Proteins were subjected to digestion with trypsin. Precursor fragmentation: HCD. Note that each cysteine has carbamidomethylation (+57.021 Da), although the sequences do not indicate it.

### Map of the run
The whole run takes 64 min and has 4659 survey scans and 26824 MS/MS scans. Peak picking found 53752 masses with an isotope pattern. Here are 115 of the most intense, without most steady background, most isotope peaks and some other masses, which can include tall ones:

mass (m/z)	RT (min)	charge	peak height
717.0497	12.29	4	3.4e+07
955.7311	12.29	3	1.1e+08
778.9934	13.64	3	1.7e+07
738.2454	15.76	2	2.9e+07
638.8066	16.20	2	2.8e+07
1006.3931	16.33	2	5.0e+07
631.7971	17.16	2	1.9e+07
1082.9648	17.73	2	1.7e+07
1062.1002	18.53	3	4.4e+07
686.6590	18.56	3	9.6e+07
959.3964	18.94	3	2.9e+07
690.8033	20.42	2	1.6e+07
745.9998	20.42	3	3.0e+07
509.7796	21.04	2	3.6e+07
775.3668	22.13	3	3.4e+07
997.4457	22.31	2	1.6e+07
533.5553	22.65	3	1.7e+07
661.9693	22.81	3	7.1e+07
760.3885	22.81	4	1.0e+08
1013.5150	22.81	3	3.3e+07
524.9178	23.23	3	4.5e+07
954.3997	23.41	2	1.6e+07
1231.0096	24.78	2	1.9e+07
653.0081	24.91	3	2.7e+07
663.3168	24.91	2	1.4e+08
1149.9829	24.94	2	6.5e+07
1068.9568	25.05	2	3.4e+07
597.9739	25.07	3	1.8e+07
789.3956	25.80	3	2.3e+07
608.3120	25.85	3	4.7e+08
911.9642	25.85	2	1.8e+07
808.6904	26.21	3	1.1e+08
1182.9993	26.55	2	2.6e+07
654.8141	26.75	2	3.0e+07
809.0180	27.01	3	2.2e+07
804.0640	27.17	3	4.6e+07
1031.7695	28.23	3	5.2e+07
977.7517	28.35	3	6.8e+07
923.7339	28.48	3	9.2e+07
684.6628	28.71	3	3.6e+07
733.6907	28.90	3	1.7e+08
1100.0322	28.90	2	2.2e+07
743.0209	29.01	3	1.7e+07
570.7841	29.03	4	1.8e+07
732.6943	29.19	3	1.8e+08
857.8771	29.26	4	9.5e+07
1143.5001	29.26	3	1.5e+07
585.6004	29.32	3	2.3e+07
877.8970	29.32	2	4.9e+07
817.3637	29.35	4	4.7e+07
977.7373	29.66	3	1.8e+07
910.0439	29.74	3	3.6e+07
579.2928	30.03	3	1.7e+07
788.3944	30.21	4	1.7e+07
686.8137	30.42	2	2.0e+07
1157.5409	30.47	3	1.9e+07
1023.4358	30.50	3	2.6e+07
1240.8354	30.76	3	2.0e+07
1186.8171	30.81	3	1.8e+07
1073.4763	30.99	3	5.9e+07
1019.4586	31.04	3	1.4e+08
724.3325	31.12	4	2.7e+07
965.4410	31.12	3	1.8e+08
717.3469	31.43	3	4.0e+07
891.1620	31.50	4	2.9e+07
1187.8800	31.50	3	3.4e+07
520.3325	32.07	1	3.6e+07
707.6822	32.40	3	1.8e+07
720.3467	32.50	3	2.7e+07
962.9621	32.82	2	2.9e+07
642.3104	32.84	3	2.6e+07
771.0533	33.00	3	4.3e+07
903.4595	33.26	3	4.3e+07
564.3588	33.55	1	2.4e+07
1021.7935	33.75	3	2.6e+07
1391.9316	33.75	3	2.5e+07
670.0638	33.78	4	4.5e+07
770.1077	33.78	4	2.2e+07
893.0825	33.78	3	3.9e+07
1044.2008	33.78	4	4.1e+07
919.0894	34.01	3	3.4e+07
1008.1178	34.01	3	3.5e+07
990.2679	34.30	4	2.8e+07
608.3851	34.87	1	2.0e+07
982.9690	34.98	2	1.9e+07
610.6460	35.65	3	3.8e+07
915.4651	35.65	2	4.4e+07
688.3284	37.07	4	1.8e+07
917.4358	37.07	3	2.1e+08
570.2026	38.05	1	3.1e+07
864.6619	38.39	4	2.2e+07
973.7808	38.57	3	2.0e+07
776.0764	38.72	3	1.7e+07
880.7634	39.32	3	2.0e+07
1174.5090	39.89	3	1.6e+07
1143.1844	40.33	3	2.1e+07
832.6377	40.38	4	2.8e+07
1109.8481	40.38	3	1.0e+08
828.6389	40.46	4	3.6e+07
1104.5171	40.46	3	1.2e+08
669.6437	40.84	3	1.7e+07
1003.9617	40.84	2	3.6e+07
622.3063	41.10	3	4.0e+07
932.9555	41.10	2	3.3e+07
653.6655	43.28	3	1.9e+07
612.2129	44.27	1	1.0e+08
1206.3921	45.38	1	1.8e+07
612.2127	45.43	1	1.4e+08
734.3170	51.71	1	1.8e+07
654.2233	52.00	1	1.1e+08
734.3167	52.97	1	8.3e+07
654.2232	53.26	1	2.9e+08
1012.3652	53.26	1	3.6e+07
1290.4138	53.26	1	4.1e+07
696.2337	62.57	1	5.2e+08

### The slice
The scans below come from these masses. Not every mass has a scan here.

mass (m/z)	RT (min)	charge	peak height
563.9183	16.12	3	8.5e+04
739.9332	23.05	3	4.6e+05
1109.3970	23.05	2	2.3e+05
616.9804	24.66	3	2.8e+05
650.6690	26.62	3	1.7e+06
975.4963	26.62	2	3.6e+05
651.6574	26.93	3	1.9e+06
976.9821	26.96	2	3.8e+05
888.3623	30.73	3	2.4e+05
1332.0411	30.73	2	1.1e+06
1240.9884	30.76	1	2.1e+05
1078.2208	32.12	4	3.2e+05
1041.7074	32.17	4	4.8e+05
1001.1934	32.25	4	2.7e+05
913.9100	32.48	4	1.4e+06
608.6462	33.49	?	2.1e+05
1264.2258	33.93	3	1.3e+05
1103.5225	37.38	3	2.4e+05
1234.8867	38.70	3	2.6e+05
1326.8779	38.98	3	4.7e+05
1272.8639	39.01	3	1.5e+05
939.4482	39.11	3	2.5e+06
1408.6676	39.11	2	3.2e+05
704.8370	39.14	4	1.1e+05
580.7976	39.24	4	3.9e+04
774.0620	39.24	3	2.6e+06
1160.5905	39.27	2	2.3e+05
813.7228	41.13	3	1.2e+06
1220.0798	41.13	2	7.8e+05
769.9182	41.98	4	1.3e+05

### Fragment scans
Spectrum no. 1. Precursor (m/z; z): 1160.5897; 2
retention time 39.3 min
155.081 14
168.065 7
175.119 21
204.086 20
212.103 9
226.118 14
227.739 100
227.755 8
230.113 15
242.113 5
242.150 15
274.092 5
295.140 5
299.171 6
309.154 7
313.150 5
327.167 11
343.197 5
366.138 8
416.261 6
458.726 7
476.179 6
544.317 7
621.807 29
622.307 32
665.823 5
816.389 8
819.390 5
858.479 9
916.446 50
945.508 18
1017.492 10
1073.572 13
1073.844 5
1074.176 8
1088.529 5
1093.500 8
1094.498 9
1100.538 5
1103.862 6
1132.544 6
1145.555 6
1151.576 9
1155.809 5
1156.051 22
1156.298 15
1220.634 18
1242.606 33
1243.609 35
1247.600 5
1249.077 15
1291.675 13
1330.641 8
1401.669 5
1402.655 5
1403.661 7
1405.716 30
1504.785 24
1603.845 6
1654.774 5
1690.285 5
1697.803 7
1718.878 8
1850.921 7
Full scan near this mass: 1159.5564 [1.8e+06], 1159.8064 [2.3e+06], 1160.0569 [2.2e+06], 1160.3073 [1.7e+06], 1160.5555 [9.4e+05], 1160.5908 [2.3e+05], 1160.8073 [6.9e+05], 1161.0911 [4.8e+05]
Best candidate: IQTQMDVVNAFQSGGSIQGALR - confident, 99%
What each peak is: 1405.716 y14, 1504.785 y15, 175.119 y1, 1220.634 y12, 945.508 y10, 242.150 b2, 1073.572 y11, 1291.675 y13, 1151.576 p-H2O²⁺, 858.479 y9, 1718.878 y17, 816.389 b7, 544.317 y5, 299.171 internal IQG, 416.261 y4, 1603.845 y16, 476.179 internal TQMD, 343.197 b3, 1247.600 b11, 1100.538 b10

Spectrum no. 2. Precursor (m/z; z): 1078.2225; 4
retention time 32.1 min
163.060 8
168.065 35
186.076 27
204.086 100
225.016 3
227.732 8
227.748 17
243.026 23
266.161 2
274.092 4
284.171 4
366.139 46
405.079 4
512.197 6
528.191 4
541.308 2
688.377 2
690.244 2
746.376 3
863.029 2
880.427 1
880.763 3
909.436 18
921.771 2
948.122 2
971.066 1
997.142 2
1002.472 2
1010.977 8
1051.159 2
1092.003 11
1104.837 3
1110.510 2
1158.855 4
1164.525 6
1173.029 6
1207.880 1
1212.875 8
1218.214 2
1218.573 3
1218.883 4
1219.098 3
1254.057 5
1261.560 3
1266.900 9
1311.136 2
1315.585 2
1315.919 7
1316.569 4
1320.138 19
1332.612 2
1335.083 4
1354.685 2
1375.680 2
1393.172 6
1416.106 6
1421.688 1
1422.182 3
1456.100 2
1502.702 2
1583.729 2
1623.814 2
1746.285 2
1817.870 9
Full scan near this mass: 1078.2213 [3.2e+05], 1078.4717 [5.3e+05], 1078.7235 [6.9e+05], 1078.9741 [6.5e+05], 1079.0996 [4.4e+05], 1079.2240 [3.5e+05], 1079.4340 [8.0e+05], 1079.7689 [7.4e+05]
Best candidate: no confident match

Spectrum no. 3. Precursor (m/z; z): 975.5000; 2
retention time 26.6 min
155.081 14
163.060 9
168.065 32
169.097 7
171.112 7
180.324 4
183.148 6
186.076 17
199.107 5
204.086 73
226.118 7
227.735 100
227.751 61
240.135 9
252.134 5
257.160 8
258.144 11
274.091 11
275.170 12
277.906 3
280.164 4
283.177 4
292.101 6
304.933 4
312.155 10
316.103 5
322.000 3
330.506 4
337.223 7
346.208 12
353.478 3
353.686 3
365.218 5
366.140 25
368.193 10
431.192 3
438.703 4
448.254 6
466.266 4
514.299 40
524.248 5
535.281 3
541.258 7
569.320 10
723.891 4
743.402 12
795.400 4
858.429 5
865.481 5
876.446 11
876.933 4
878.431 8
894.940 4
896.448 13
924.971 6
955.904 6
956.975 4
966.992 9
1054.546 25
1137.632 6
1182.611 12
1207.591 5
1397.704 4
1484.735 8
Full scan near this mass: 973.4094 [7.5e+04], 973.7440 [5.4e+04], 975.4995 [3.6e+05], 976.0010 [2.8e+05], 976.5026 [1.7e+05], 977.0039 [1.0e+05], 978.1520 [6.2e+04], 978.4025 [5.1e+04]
Best candidate: TPGPLSSQGAPVDTQPAAQK - confident, 99%
What each peak is: 514.299 y5, 1054.546 y10, 896.448 b10, 1182.611 y12, 743.402 y7, 275.170 y2, 346.208 y3, 876.446 y18²⁺, 258.144 y2-NH3, 368.193 internal QPAA, 312.155 internal PVD, 966.992 p-NH3²⁺, 240.135 internal PAA, 257.160 y2-H2O, 1484.735 y15, 878.431 b10-H2O, 171.112 a2, 226.118 internal GAP, 541.258 internal PVDTQ, 448.254 b5-H2O, 924.971 y19²⁺, 858.429 y8, 252.134 internal PGP, 1207.591 b13, 199.107 b2, 365.218 internal PGPL, 1397.704 y14, 466.266 b5, 535.281 b6-H2O

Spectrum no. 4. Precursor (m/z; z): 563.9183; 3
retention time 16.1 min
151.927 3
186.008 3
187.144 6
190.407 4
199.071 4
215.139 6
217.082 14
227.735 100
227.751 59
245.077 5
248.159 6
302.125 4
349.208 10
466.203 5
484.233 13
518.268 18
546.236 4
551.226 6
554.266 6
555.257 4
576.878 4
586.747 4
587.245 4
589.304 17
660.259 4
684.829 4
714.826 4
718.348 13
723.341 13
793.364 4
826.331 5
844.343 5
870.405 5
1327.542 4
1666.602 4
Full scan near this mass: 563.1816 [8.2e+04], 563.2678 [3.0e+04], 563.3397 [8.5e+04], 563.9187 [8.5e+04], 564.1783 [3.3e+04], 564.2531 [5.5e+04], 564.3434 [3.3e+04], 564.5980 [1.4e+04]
Best candidate: DEGSRDPSQEAGTQGR - fairly confident, 90%
What each peak is: 518.268 y5, 589.304 y6, 217.082 a2, 723.341 y14²⁺, 718.348 y7, 551.226 b10²⁺, 245.077 b2, 826.331 b8-H2O, 844.343 b8, 714.826 y14-NH3²⁺, 587.245 b11²⁺ isotope, 660.259 b6, 586.747 b11²⁺

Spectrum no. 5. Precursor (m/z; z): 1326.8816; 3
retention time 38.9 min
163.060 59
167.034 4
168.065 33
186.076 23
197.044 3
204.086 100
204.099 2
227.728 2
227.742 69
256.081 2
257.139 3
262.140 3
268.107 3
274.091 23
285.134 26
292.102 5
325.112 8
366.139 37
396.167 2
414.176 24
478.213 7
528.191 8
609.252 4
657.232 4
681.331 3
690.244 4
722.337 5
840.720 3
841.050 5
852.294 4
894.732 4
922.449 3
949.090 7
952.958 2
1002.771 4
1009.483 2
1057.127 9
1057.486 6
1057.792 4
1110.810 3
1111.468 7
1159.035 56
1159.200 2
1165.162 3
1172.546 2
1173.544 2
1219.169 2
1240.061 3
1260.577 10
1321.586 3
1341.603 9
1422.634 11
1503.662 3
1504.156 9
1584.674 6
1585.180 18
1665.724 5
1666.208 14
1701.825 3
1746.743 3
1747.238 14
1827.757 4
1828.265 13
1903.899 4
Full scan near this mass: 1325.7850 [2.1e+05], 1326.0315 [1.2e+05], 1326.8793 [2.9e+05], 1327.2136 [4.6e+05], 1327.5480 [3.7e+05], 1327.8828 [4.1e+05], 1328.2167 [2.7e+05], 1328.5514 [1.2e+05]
Best candidate: FHEPGIFNYSSLLMSEDK plus an N-glycan near 1865 Da; its composition is open - fairly confident, 90%
What each peak is: 204.086 HexNAc, 1159.035 Y1²⁺, 366.139 HexHexNAc, 168.065 HexNAc-2H2O, 285.134 b2, 414.176 b3, 186.076 HexNAc-H2O, 1422.634 Y4²⁺, 1260.577 Y2²⁺, 1504.156 Y5²⁺ isotope, 1341.603 Y3²⁺, 528.191 Hex2HexNAc, 478.213 y4, 1057.486 Y0²⁺, 841.050 Y2³⁺ isotope, 722.337 y6, 609.252 y5, 1002.771 Y5³⁺, 894.732 Y3³⁺, 262.140 y2, 1503.662 Y5²⁺, 922.449 y8, 257.139 a2, 840.720 Y2³⁺, 681.331 b6, 1173.544 y10 isotope, 1172.546 y10, 1009.483 y9, 396.167 b3-H2O

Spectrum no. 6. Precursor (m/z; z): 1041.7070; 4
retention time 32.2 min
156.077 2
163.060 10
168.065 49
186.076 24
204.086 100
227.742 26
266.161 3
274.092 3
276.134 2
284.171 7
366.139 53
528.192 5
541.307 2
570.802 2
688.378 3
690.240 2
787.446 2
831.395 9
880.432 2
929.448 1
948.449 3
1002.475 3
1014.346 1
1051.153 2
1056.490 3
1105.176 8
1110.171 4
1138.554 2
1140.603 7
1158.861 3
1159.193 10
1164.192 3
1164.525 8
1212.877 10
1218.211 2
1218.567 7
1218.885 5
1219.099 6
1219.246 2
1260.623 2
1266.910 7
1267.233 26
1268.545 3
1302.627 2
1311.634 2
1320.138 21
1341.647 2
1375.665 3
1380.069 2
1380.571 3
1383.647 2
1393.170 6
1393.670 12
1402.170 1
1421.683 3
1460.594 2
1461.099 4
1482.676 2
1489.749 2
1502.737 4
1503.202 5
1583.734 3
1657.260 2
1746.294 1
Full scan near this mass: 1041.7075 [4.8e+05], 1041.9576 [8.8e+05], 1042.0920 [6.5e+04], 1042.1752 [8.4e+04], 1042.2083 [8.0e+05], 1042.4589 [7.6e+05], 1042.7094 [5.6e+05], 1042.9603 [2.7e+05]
Best candidate: FQNSSFHVNSETGTLVFSAVHK plus an N-glycan near 1728 Da; its composition is open - fairly confident, 90%
What each peak is: 204.086 HexNAc, 366.139 HexHexNAc, 168.065 HexNAc-2H2O, 186.076 HexNAc-H2O, 1320.138 Y1²⁺, 1393.670 Y1+Fuc²⁺ isotope, 284.171 y2, 1393.170 Y1+Fuc²⁺, 528.192 Hex2HexNAc, 1110.171 Y5³⁺, 948.449 b17²⁺, 1583.734 Y4²⁺, 1421.683 Y2²⁺, 688.378 y6, 266.161 y2-H2O, 787.446 y7, 880.432 Y1³⁺, 1489.749 y14, 276.134 b2, 541.307 y5

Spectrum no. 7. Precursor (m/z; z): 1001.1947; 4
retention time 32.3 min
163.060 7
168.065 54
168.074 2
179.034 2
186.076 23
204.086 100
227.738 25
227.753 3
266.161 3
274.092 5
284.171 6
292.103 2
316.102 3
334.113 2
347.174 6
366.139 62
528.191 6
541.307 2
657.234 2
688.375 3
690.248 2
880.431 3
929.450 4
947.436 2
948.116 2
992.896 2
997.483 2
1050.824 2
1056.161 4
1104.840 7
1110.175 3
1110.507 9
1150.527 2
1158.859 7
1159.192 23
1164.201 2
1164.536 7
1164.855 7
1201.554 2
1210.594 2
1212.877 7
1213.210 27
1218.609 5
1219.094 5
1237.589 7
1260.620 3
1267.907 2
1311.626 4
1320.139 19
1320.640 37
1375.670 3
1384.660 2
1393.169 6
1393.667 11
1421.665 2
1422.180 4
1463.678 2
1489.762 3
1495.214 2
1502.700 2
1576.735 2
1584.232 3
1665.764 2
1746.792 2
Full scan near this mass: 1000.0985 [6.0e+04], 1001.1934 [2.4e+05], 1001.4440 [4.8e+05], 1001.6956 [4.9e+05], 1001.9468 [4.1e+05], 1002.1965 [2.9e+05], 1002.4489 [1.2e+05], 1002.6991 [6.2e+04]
Best candidate: no reliable match

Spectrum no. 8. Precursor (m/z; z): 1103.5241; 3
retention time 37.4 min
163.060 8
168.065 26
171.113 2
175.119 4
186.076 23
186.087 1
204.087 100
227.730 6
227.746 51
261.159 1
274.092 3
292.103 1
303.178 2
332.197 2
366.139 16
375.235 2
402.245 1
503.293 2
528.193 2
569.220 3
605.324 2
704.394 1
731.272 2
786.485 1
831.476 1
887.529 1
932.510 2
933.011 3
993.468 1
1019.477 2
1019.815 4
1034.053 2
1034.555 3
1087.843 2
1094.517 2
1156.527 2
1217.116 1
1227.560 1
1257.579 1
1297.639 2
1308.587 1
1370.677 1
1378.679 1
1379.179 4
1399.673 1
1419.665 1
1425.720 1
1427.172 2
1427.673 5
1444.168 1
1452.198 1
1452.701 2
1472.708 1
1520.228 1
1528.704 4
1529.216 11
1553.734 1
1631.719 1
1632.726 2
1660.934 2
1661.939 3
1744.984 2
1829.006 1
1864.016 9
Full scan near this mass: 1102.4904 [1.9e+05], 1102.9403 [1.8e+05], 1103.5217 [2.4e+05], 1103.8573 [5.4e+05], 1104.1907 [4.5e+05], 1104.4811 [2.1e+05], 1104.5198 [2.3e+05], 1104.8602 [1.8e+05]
Best candidate: LFALNNTTGLITVQR, glycosylated (about 1648 Da of glycan, composition uncertain) - fairly confident, 90%
What each peak is: 204.087 HexNAc, 168.065 HexNAc-2H2O, 186.076 HexNAc-H2O, 366.139 HexHexNAc, 1864.016 Y1, 175.119 y1, 933.011 Y1²⁺ isotope, 1034.555 Y2²⁺ isotope, 1661.939 Y0 isotope, 528.193 Hex2HexNAc, 503.293 y4, 1660.934 Y0, 171.113 internal GL, 932.510 Y1²⁺, 1034.053 Y2²⁺, 303.178 y2, 332.197 b3, 887.529 y8, 402.245 y3, 786.485 y7, 261.159 b2

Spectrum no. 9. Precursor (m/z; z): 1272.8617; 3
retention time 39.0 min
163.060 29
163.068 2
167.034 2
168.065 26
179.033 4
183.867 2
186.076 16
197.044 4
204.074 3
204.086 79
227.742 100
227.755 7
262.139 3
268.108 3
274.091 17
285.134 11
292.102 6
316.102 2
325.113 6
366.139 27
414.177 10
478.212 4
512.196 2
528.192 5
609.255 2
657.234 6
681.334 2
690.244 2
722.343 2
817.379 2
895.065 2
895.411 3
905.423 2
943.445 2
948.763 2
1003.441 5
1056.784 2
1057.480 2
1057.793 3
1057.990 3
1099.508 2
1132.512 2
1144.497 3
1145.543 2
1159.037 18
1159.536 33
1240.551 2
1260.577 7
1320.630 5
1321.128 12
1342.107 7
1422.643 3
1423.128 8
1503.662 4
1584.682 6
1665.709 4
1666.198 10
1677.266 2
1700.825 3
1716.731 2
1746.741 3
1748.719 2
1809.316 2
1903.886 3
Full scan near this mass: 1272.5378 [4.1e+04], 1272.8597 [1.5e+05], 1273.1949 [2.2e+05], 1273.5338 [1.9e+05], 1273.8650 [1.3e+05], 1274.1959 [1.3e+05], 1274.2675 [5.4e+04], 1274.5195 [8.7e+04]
Best candidate: FHEPGIFNYSSLLMSEDK, glycosylated (about 1703 Da of glycan, composition uncertain) - fairly confident, 90%
What each peak is: 204.086 HexNAc, 1159.536 Y1²⁺ isotope, 366.139 HexHexNAc, 168.065 HexNAc-2H2O, 1159.037 Y1²⁺, 186.076 HexNAc-H2O, 285.134 b2, 414.177 b3, 1260.577 Y2²⁺, 528.192 Hex2HexNAc, 478.212 y4, 1503.662 Y5²⁺, 1700.825 y15, 1422.643 Y4²⁺, 262.139 y2, 609.255 y5, 722.343 y6, 905.423 y8-NH3, 681.334 b6, 948.763 Y4³⁺

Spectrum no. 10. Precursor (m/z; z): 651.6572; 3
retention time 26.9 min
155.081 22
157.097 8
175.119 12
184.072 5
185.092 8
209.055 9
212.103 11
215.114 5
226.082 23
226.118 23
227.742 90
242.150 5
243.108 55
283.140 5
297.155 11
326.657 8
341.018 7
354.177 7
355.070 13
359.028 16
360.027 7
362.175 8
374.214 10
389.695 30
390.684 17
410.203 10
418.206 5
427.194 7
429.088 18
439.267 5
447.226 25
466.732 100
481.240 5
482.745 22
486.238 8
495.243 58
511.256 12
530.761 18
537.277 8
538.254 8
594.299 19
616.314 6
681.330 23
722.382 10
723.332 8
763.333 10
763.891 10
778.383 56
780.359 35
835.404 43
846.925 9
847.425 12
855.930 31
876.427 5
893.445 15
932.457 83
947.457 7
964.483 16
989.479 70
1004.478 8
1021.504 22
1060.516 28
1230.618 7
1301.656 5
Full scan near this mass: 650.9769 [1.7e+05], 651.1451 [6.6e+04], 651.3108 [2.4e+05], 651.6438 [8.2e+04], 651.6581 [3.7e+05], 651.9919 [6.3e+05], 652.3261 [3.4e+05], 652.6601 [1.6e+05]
Best candidate: NQPSPQAGLAGPGPSGYGAAR - confident, 99%
What each peak is: 466.732 y10²⁺, 932.457 y10, 989.479 y11, 495.243 y11²⁺, 778.383 y8, 243.108 b2, 835.404 y9, 780.359 b8, 855.930 y19²⁺, 389.695 y8²⁺, 1060.516 y12, 681.330 y7, 226.118 internal QP, 226.082 b2-NH3, 1021.504 b11, 155.081 internal GP, 594.299 y6, 530.761 y12²⁺, 964.483 b10, 893.445 b9, 847.425 y19-H2O²⁺ isotope, 175.119 y1, 212.103 internal GPG, 297.155 internal PQA, 763.333 b8-NH3, 374.214 y4, 763.891 y17²⁺, 410.203 internal QPSP, 846.925 y19-H2O²⁺, 157.097 internal PS-CO, 1004.478 b11-NH3, 537.277 y5, 185.092 internal PS, 486.238 y11-H2O²⁺, 1230.618 y14, 354.177 internal PQAG, 427.194 b4, 947.457 b10-NH3, 1301.656 y15, 876.427 b9-NH3, 242.150 internal AGL, 215.114 a2, 481.240 internal PSPQA, 283.140 internal AGPG, 418.206 y9²⁺

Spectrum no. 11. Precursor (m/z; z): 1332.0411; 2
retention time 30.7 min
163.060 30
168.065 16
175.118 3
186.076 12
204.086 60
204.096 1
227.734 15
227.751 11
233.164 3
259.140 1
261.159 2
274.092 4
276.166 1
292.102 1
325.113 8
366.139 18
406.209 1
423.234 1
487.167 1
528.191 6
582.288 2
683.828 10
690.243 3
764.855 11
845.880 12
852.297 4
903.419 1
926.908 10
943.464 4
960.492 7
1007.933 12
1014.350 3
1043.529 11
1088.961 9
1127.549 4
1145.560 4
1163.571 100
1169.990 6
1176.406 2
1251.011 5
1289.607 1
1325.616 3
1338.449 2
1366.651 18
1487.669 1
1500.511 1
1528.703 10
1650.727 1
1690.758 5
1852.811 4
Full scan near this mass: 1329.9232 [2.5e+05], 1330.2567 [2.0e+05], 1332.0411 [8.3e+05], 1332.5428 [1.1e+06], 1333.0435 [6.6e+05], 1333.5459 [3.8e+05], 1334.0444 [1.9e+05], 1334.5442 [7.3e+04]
Best candidate: FLYNFTR plus an N-glycan near 1703 Da; its composition is open - fairly confident, 90%
What each peak is: 1163.571 Y1, 204.086 HexNAc, 1366.651 Y2, 366.139 HexHexNAc, 168.065 HexNAc-2H2O, 186.076 HexNAc-H2O, 845.880 Y4²⁺, 764.855 Y3²⁺, 926.908 Y5²⁺, 683.828 Y2²⁺, 1528.703 Y3, 960.492 Y0, 528.191 Hex2HexNAc, 1690.758 Y4, 1852.811 Y5, 175.118 y1, 233.164 a2, 582.288 Y1²⁺, 261.159 b2, 276.166 y2, 406.209 b3-H2O, 423.234 y3, 259.140 y2-NH3

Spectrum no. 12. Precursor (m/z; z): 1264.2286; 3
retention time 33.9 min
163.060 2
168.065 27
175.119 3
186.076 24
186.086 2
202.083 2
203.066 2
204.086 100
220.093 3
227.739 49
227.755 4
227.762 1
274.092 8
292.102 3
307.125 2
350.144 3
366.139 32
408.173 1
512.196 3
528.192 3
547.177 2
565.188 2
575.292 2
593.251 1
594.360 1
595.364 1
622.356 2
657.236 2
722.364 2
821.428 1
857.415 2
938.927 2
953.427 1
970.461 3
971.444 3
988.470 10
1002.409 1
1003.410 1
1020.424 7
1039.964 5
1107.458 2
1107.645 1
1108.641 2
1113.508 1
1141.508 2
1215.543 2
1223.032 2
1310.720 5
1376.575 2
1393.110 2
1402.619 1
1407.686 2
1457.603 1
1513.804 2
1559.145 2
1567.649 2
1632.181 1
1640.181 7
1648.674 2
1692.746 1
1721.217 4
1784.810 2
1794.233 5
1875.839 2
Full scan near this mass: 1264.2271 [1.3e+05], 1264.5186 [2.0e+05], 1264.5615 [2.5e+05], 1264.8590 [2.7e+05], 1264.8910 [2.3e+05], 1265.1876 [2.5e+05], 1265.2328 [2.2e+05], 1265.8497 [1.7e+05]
Best candidate: SLTGQNTATNPPGLTGVGFSSSSSSSSSSSPSNENATSNS - tentative, 60%
What each peak is: 988.470 b10, 1020.424 y10, 970.461 b10-H2O, 971.444 b10-NH3, 220.093 y2, 1107.458 y11, 307.125 y3, 202.083 y2-H2O, 203.066 y2-NH3, 593.251 y6, 1003.410 y10-H2O isotope, 1002.409 y10-H2O, 408.173 y4

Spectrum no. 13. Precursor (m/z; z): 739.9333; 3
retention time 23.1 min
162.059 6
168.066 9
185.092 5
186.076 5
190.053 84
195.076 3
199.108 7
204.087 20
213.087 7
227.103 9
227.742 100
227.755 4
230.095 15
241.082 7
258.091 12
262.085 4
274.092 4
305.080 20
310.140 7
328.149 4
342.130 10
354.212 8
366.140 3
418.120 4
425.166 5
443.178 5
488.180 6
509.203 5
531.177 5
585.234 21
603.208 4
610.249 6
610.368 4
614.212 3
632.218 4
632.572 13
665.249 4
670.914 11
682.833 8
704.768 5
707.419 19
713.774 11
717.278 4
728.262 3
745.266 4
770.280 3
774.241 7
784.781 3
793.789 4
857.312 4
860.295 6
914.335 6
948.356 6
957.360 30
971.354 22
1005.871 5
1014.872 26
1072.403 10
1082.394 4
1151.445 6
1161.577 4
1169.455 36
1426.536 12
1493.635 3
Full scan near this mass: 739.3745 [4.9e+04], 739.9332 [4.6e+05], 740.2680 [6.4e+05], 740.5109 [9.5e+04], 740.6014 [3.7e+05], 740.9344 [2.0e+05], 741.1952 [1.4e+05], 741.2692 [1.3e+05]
Best candidate: (+42.01)-M(+15.99)DPETCPCPTGGSCTCSDK - confident, 99%
What each peak is: 190.053 b1, 1169.455 y11, 957.360 y17²⁺, 1014.872 y18²⁺, 971.354 y9, 585.234 y11²⁺, 305.080 b2, 230.095 internal CP-CO, 258.091 internal CP, 1426.536 y13, 713.774 y13²⁺, 1072.403 y10, 342.130 internal DPE, 227.103 internal PE, 310.140 internal PET-H2O, 213.087 internal DP, 199.108 internal PT, 241.082 b2-CH4SO, 774.241 b6-H2O, 914.335 y8, 162.059 a1, 1151.445 y11-H2O, 948.356 y17-H2O²⁺, 488.180 internal PETC, 610.249 y5, 443.178 internal DPET, 509.203 y4, 531.177 b4, 185.092 internal DP-CO, 1005.871 y18-H2O²⁺, 704.768 y13-H2O²⁺, 745.266 internal PETCPC, 793.789 y14²⁺, 1082.394 b9-CH4SO, 857.312 y7, 632.218 b5, 328.149 internal PET, 665.249 y12²⁺, 262.085 internal TC, 418.120 internal CPC, 784.781 y14-H2O²⁺, 614.212 b5-H2O, 770.280 y6

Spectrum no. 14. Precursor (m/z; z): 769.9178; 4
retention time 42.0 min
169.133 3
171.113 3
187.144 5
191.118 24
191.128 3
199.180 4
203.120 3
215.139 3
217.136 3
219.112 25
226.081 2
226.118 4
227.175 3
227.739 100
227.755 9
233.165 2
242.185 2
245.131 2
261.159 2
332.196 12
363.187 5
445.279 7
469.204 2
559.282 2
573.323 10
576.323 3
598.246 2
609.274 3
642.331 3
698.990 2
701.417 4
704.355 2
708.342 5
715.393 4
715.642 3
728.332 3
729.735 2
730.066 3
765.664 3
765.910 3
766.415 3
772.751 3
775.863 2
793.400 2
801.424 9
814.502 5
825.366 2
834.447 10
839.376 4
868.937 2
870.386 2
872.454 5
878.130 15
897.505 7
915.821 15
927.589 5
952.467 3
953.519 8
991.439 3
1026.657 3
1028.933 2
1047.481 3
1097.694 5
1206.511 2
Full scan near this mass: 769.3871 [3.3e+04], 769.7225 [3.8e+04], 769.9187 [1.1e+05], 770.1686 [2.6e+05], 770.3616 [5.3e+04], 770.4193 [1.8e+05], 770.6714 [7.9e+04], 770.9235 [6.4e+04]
Best candidate: AFLLMVSQHQQPQENEVAVLLKPISEK - confident, 99%
What each peak is: 219.112 b2, 191.118 a2, 878.130 y23³⁺, 915.821 y24³⁺, 332.196 b3, 834.447 y22³⁺, 573.323 y5, 801.424 y21³⁺, 953.519 y25³⁺, 897.505 y16²⁺, 445.279 b4, 814.502 y7, 927.589 y8, 1097.694 y10, 363.187 y3, 199.180 internal LL-CO, 701.417 y6, 715.393 y25⁴⁺, 226.118 internal QP, 171.113 internal VA, 576.323 b5, 730.066 y19³⁺ isotope, 1026.657 y9, 715.642 y25⁴⁺ isotope, 642.331 b11²⁺, 217.136 internal LM-CO, 227.175 internal LL, 765.664 p-NH3⁴⁺, 765.910 p-NH3⁴⁺ isotope, 242.185 internal LK, 245.131 internal LM, 469.204 internal PQEN, 233.165 internal FL-CO, 598.246 internal PQENE, 261.159 internal FL, 729.735 y19³⁺

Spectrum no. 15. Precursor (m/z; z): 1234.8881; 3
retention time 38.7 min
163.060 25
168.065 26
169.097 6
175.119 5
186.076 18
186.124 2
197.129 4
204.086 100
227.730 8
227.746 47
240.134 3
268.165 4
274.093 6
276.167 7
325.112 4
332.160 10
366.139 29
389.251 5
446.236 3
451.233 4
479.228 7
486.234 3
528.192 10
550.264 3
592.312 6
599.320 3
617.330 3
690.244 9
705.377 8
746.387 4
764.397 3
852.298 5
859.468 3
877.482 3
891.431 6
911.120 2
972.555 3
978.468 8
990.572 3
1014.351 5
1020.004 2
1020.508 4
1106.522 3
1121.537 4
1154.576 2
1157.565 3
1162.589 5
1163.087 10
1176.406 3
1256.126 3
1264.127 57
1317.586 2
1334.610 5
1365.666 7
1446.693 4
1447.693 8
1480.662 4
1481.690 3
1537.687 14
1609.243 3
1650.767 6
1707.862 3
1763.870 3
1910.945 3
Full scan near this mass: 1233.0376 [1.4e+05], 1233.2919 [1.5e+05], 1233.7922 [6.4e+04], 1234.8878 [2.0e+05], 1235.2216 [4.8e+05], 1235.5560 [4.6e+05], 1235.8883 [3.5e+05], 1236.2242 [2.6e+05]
Best candidate: ITAPAYFILGGNQSGEGCVITR carrying about 1378 Da of N-glycan of unsettled composition - fairly confident, 90%
What each peak is: 204.086 HexNAc, 1264.127 Y1²⁺, 366.139 HexHexNAc, 168.065 HexNAc-2H2O, 186.076 HexNAc-H2O, 528.192 Hex2HexNAc, 332.160 internal PAY, 1163.087 Y0²⁺ isotope, 978.468 y9, 1447.693 y14, 705.377 y6, 276.167 y2, 1365.666 Y2²⁺, 479.228 internal PAYF, 169.097 internal AP, 592.312 internal PAYFI, 891.431 y8, 1334.610 y13, 1162.589 Y0²⁺, 389.251 y3, 175.119 y1, 197.129 b2-H2O, 746.387 b7-H2O, 1446.693 Y3²⁺, 1020.508 y19²⁺ isotope, 268.165 b3-H2O, 990.572 b9, 1106.522 y10, 877.482 b8, 764.397 b7, 240.134 internal APA, 617.330 b6, 859.468 b8-H2O, 599.320 b6-H2O, 1707.862 y16, 972.555 b9-H2O, 1317.586 y13-NH3, 186.124 y3-H2O²⁺, 1020.004 y19²⁺

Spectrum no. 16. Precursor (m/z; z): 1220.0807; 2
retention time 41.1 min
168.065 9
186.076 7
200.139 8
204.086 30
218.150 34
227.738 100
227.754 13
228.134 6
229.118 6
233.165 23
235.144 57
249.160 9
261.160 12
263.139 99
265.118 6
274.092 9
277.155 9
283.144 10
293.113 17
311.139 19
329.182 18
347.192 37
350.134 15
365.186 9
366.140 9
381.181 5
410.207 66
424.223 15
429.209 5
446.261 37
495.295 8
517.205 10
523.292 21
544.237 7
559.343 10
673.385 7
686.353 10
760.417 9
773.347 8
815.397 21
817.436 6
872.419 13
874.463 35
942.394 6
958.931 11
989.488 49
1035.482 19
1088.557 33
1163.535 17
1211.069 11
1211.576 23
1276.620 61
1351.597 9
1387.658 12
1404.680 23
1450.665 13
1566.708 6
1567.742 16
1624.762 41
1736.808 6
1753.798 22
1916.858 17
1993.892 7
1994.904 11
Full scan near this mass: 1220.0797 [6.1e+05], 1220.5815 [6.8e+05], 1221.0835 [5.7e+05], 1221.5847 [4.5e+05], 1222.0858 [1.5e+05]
Best candidate: VYFIYEGYQGMVDGGSNIVEAK - confident, 99%
What each peak is: 263.139 b2, 410.207 b3, 1276.620 y13, 235.144 a2, 989.488 y10, 1624.762 y16, 347.192 y3, 446.261 y4, 874.463 y9, 218.150 y2, 1088.557 y11, 1211.576 p-NH3²⁺, 233.165 internal FI-CO, 1404.680 y14, 1753.798 y17, 523.292 b4, 815.397 b6, 1035.482 b8, 311.139 internal YF, 329.182 y3-H2O, 293.113 internal YE, 1163.535 b9, 1916.858 y18, 1567.742 y15, 424.223 internal YFI, 350.134 internal YEG, 1450.665 b12, 872.419 b7, 261.160 internal FI, 1387.658 y14-NH3, 1994.904 b18 isotope, 1211.069 p-H2O²⁺, 958.931 y18²⁺, 283.144 internal YF-CO, 559.343 y5, 686.353 b5, 277.155 internal IY, 760.417 y7, 1351.597 b11, 249.160 internal IY-CO, 200.139 y2-H2O, 495.295 a4, 673.385 y6, 1993.892 b18, 817.436 y8, 229.118 internal VE, 265.118 internal YE-CO, 228.134 internal NI

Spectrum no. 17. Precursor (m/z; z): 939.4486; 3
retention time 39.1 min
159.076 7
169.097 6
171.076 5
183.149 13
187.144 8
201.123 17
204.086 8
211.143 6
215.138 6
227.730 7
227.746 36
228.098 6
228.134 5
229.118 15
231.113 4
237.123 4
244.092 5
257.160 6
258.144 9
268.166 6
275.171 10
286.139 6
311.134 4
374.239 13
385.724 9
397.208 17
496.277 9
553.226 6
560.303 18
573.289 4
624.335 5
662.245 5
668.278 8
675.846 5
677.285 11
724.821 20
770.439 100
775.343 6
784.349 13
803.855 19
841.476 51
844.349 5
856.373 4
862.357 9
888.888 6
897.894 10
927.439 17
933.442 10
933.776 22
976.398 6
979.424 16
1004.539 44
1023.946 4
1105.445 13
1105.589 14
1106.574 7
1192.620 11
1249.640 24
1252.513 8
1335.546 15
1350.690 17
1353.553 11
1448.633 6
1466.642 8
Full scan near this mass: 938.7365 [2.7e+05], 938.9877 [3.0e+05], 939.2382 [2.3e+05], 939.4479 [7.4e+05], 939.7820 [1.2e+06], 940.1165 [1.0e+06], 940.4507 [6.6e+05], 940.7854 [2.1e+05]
Best candidate: VEGDTCSLNEFTITGSTYAPIGEVQK - confident, 99%
What each peak is: 770.439 y7, 841.476 y8, 1004.539 y9, 1249.640 y12, 933.776 p-NH3³⁺, 560.303 y5, 397.208 internal PIGE, 201.123 a2, 1350.690 y13, 1335.546 b12-H2O, 229.118 b2, 1105.589 y10, 183.149 internal PI-CO, 1105.445 b10, 374.239 y3, 1192.620 y11, 1353.553 b12, 933.442 p-H2O³⁺, 275.171 y2, 862.357 b8, 258.144 a3, 496.277 internal PIGEV, 385.724 y7²⁺, 1466.642 b13, 187.144 internal TI-CO, 1252.513 b11, 159.076 internal TG, 976.398 b9, 268.166 internal PIG, 1448.633 b13-H2O, 286.139 b3, 215.138 internal TI, 169.097 internal AP, 211.143 internal PI, 257.160 y2-H2O, 675.846 y13²⁺, 662.245 b6, 624.335 internal PIGEVQ, 228.134 internal LN, 244.092 internal NE, 844.349 b8-H2O

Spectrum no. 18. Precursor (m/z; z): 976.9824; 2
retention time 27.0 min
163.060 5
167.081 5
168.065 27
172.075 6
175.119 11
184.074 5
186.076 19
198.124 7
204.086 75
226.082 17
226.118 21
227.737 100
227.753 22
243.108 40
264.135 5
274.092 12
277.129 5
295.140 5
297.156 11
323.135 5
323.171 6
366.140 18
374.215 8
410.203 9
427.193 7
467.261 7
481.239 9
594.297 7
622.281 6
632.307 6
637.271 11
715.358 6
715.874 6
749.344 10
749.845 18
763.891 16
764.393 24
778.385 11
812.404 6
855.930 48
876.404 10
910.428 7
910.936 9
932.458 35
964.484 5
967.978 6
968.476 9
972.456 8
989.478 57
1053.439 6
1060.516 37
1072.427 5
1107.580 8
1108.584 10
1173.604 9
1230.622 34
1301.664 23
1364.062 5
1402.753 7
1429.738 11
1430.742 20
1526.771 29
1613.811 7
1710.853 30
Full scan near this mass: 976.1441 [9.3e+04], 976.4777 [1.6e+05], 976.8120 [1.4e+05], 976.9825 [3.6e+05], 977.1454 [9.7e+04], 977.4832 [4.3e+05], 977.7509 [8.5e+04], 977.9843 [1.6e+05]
The same neutral mass as scan 10, at another charge and at about the same time. Shared peaks include that scan's y8, y10, y11, y12, y14, y15, y17²⁺ and y19²⁺.
Best candidate: NQPSPQAGLAGPGPSGYGAAR - confident, 99%
What each peak is: 989.478 y11, 855.930 y19²⁺, 243.108 b2, 1060.516 y12, 932.458 y10, 1230.622 y14, 1710.853 y19, 1526.771 y17, 764.393 y17²⁺ isotope, 1301.664 y15, 226.118 internal QP, 226.082 b2-NH3, 763.891 y17²⁺, 297.156 internal PQA, 175.119 y1, 778.385 y8, 1173.604 y13, 410.203 internal QPSP, 968.476 p-NH3²⁺, 481.239 internal PSPQA, 374.215 y4, 972.456 y11-NH3, 594.297 y6, 1613.811 y18, 427.193 b4, 467.261 internal PQAGL, 198.124 internal QP-CO, 715.358 y16²⁺, 967.978 p-H2O²⁺, 964.484 b10, 323.135 b3-NH3

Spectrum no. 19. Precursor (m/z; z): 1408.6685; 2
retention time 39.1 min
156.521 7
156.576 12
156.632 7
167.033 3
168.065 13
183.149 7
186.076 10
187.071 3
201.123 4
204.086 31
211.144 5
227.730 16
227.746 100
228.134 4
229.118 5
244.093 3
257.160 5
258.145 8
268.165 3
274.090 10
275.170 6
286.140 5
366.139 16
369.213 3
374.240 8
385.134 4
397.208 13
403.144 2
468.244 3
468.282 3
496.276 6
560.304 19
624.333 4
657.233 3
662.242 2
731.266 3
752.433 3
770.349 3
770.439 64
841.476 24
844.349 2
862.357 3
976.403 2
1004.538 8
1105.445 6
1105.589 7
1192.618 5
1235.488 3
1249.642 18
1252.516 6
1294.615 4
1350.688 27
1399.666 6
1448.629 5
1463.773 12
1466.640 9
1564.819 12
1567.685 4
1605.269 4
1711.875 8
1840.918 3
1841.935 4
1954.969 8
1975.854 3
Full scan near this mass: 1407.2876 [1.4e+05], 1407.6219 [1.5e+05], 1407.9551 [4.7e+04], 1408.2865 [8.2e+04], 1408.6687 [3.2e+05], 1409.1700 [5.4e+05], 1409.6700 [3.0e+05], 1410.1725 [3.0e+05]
Same neutral mass as scan 17, at another charge and at about the same time. The peaks in common include that scan's y5, y7, y8, y9, y10, y11, y12 and y13.
Best candidate: VEGDTCSLNEFTITGSTYAPIGEVQK - confident, 99%
What each peak is: 770.439 y7, 1350.688 y13, 841.476 y8, 560.304 y5, 1249.642 y12, 397.208 internal PIGE, 1463.773 y14, 1564.819 y15, 1466.640 b13, 258.145 a3, 1711.875 y16, 374.240 y3, 1004.538 y9, 1954.969 y18, 183.149 internal PI-CO, 1105.589 y10, 275.170 y2, 496.276 internal PIGEV, 1105.445 b10, 1252.516 b11, 1399.666 p-H2O²⁺, 1192.618 y11, 1448.629 b13-H2O, 211.144 internal PI, 257.160 y2-H2O, 286.140 b3, 229.118 b2, 228.134 internal LN, 624.333 internal PIGEVQ, 201.123 a2, 1841.935 y17 isotope, 1294.615 y24²⁺, 1567.685 b14, 244.093 internal NE, 862.357 b8, 1840.918 y17, 187.071 internal EG, 1235.488 b11-NH3, 731.266 b7-H2O, 1975.854 b18, 752.433 y7-H2O, 268.165 internal PIG, 844.349 b8-H2O, 403.144 internal EGDT, 662.242 b6, 976.403 b9

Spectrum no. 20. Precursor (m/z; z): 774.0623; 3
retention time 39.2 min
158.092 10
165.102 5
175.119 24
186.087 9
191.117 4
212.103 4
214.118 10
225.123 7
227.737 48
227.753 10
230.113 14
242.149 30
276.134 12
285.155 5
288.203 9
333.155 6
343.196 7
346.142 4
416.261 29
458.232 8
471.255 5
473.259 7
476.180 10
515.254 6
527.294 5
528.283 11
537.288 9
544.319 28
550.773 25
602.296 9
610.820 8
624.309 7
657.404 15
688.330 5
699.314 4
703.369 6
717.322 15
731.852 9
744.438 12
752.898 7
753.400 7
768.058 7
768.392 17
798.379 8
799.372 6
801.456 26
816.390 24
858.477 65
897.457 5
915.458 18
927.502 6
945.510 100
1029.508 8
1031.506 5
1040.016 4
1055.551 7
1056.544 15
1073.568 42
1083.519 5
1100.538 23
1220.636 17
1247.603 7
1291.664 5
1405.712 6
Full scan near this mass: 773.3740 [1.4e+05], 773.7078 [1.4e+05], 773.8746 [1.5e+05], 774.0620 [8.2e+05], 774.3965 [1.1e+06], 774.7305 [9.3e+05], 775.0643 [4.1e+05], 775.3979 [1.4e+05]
Same neutral mass as scan 1, at another charge and at about the same time. Shared peaks include that scan's y4, y5, y9, y10, y11, y12, y13 and y14.
Best candidate: IQTQMDVVNAFQSGGSIQGALR - confident, 99%
What each peak is: 945.510 y10, 858.477 y9, 1073.568 y11, 242.149 b2, 416.261 y4, 544.319 y5, 801.456 y8, 816.390 b7, 175.119 y1, 1100.538 b10, 915.458 b8, 768.392 p-NH3³⁺, 1220.636 y12, 657.404 y6, 717.322 b6, 1056.544 y11-NH3, 230.113 internal QT, 276.134 internal FQ, 744.438 y7, 528.283 y11-H2O²⁺, 214.118 internal VN, 476.180 internal TQMD, 158.092 y1-NH3, 186.087 internal NA, 602.296 b5, 537.288 y11²⁺, 288.203 y2, 610.820 y12²⁺, 798.379 b7-H2O, 1029.508 b9, 768.058 p-H2O³⁺, 343.196 b3, 753.400 y15²⁺ isotope, 1247.603 b11, 225.123 b2-NH3, 1055.551 y11-H2O, 473.259 y10²⁺, 752.898 y15²⁺, 927.502 y10-H2O, 1405.712 y14, 333.155 internal NAF, 527.294 y5-NH3, 471.255 b4, 1031.506 y20-NH3²⁺, 1083.519 b10-NH3, 1291.664 y13, 285.155 internal VNA, 212.103 internal QT-H2O, 346.142 internal MDV, 1040.016 y20²⁺, 699.314 b6-H2O

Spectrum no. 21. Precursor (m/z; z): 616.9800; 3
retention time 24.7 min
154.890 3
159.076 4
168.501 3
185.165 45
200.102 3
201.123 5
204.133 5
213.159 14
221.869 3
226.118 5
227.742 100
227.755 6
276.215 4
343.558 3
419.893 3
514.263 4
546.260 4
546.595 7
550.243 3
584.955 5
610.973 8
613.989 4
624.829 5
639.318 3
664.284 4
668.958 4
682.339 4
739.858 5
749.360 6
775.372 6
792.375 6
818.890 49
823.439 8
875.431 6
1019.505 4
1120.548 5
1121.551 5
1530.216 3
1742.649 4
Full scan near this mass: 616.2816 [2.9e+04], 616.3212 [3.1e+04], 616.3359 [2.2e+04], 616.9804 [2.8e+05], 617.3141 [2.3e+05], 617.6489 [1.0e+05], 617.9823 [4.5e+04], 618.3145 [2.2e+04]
Best candidate: VLSADDKTNIKNCWGK - confident, 99%
What each peak is: 818.890 y14²⁺, 185.165 a2, 213.159 b2, 610.973 p-H2O³⁺, 775.372 y13²⁺, 875.431 y15²⁺, 792.375 y6, 204.133 y2, 1121.551 y9 isotope, 739.858 y12²⁺, 1120.548 y9, 624.829 y10²⁺, 201.123 internal LS, 682.339 y11²⁺, 664.284 y5, 1019.505 y8, 546.260 y14³⁺, 159.076 internal SA, 550.243 y4

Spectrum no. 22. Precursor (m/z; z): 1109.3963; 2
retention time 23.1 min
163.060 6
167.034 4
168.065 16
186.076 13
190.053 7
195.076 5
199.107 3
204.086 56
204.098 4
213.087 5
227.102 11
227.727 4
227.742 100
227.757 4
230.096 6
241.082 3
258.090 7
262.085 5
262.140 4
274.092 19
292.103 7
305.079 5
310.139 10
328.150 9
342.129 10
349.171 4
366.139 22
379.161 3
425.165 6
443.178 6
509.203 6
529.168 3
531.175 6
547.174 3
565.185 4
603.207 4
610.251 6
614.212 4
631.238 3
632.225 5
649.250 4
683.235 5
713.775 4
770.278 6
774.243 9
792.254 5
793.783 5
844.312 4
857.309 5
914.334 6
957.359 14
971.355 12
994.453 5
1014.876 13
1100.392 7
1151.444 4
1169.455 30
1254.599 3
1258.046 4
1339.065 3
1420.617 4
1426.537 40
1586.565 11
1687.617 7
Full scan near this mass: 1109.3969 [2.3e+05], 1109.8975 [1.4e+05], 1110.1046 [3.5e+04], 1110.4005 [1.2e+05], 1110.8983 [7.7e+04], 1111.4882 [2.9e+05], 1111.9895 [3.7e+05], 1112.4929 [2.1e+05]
Same neutral mass as scan 13, at another charge and at about the same time. Shared peaks include that scan's y8, y9, y11, y13, y13²⁺, y14²⁺, y17²⁺ and y18²⁺.
Best candidate: (+42.01)-M(+15.99)DPETCPCPTGGSCTCSDK - confident, 99%
What each peak is: 1426.537 y13, 1169.455 y11, 957.359 y17²⁺, 1014.876 y18²⁺, 971.355 y9, 1586.565 y14, 342.129 internal DPE, 310.139 internal PET-H2O, 774.243 b6-H2O, 328.150 internal PET, 1100.392 p-H2O²⁺, 1687.617 y15, 190.053 b1, 610.251 y5, 531.175 b4, 443.178 internal DPET, 770.278 y6, 914.334 y8, 509.203 y4, 305.079 b2, 857.309 y7, 792.254 b6, 793.783 y14²⁺, 632.225 b5, 844.312 y15²⁺, 262.140 y2, 713.775 y13²⁺, 349.171 y3, 1151.444 y11-H2O, 614.212 b5-H2O, 241.082 b2-CH4SO

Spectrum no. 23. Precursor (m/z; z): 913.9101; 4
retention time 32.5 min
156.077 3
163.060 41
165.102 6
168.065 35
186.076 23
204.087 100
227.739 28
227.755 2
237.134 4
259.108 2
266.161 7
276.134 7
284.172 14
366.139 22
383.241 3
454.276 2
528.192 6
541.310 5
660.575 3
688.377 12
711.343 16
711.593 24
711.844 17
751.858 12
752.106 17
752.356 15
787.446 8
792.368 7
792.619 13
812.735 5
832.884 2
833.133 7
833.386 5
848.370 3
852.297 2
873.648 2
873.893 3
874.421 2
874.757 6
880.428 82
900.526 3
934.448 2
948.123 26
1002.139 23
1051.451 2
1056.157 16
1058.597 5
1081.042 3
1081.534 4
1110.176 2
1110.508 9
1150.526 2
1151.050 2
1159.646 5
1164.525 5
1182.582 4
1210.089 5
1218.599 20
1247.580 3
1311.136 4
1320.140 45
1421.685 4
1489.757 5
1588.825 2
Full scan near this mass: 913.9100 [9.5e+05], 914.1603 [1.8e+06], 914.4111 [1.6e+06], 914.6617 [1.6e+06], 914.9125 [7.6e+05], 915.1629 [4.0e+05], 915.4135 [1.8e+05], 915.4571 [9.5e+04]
Best candidate: FQN(+1216.42)SSFHVNSETGTLVFSAVHK - fairly confident, 90%
What each peak is: 204.087 HexNAc, 880.428 Y1³⁺, 1320.140 Y1²⁺, 168.065 HexNAc-2H2O, 948.123 Y2³⁺, 711.593 Y2⁴⁺ isotope, 186.076 HexNAc-H2O, 1002.139 Y3³⁺, 366.139 HexHexNAc, 1218.599 Y0²⁺, 711.844 Y2⁴⁺ 2nd isotope, 752.106 Y3⁴⁺ isotope, 711.343 Y2⁴⁺, 1056.157 Y4³⁺, 752.356 Y3⁴⁺ 2nd isotope, 284.172 y2, 792.619 Y4⁴⁺ isotope, 688.377 y6, 751.858 Y3⁴⁺, 1110.508 Y5³⁺ isotope, 787.446 y7, 276.134 b2, 833.133 Y5⁴⁺ isotope, 792.368 Y4⁴⁺, 266.161 y2-H2O, 528.192 Hex2HexNAc, 812.735 Y0³⁺, 1489.757 y14, 541.310 y5, 833.386 Y5⁴⁺ 2nd isotope, 1058.597 y10, 1159.646 y11, 1081.534 y20²⁺ isotope, 1421.685 Y2²⁺, 237.134 internal HV, 660.575 Y1⁴⁺, 383.241 y3, 900.526 y8, 848.370 b7, 1081.042 y20²⁺, 832.884 Y5⁴⁺, 1110.176 Y5³⁺, 454.276 y4, 1588.825 y15, 259.108 b2-NH3

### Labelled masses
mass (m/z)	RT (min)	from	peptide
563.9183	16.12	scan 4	DEGSRDPSQEAGTQGR
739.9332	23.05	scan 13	(+42.01)-M(+15.99)DPETCPCPTGGSCTCSDK
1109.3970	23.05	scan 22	(+42.01)-M(+15.99)DPETCPCPTGGSCTCSDK
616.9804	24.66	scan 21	VLSADDKTNIKNCWGK
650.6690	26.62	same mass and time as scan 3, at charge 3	TPGPLSSQGAPVDTQPAAQK
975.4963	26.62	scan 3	TPGPLSSQGAPVDTQPAAQK
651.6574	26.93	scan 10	NQPSPQAGLAGPGPSGYGAAR
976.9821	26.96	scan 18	NQPSPQAGLAGPGPSGYGAAR
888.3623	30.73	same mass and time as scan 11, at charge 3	FLYNFTR carrying about 1703 Da of N-glycan of unsettled composition
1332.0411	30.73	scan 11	FLYNFTR with an N-glycan of about 1703 Da, composition not settled
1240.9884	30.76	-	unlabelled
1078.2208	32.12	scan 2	unlabelled
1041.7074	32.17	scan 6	FQNSSFHVNSETGTLVFSAVHK carrying about 1728 Da of N-glycan of unsettled composition
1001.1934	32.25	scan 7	unlabelled
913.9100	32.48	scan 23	FQN(+1216.42)SSFHVNSETGTLVFSAVHK
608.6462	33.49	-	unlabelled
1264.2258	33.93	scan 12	SLTGQNTATNPPGLTGVGFSSSSSSSSSSSPSNENATSNS (uncertain)
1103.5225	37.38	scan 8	LFALNNTTGLITVQR plus an N-glycan near 1648 Da; its composition is open
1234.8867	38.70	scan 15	ITAPAYFILGGNQSGEGCVITR carrying about 1378 Da of N-glycan of unsettled composition
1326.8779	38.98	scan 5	FHEPGIFNYSSLLMSEDK carrying about 1865 Da of N-glycan of unsettled composition
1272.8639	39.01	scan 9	FHEPGIFNYSSLLMSEDK plus an N-glycan near 1703 Da; its composition is open
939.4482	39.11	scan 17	VEGDTCSLNEFTITGSTYAPIGEVQK
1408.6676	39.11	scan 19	VEGDTCSLNEFTITGSTYAPIGEVQK
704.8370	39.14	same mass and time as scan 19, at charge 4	VEGDTCSLNEFTITGSTYAPIGEVQK
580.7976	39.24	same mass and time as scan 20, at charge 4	IQTQMDVVNAFQSGGSIQGALR
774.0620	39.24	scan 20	IQTQMDVVNAFQSGGSIQGALR
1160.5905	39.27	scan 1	IQTQMDVVNAFQSGGSIQGALR
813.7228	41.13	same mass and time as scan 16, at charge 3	VYFIYEGYQGMVDGGSNIVEAK
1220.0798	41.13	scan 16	VYFIYEGYQGMVDGGSNIVEAK
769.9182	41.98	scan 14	AFLLMVSQHQQPQENEVAVLLKPISEK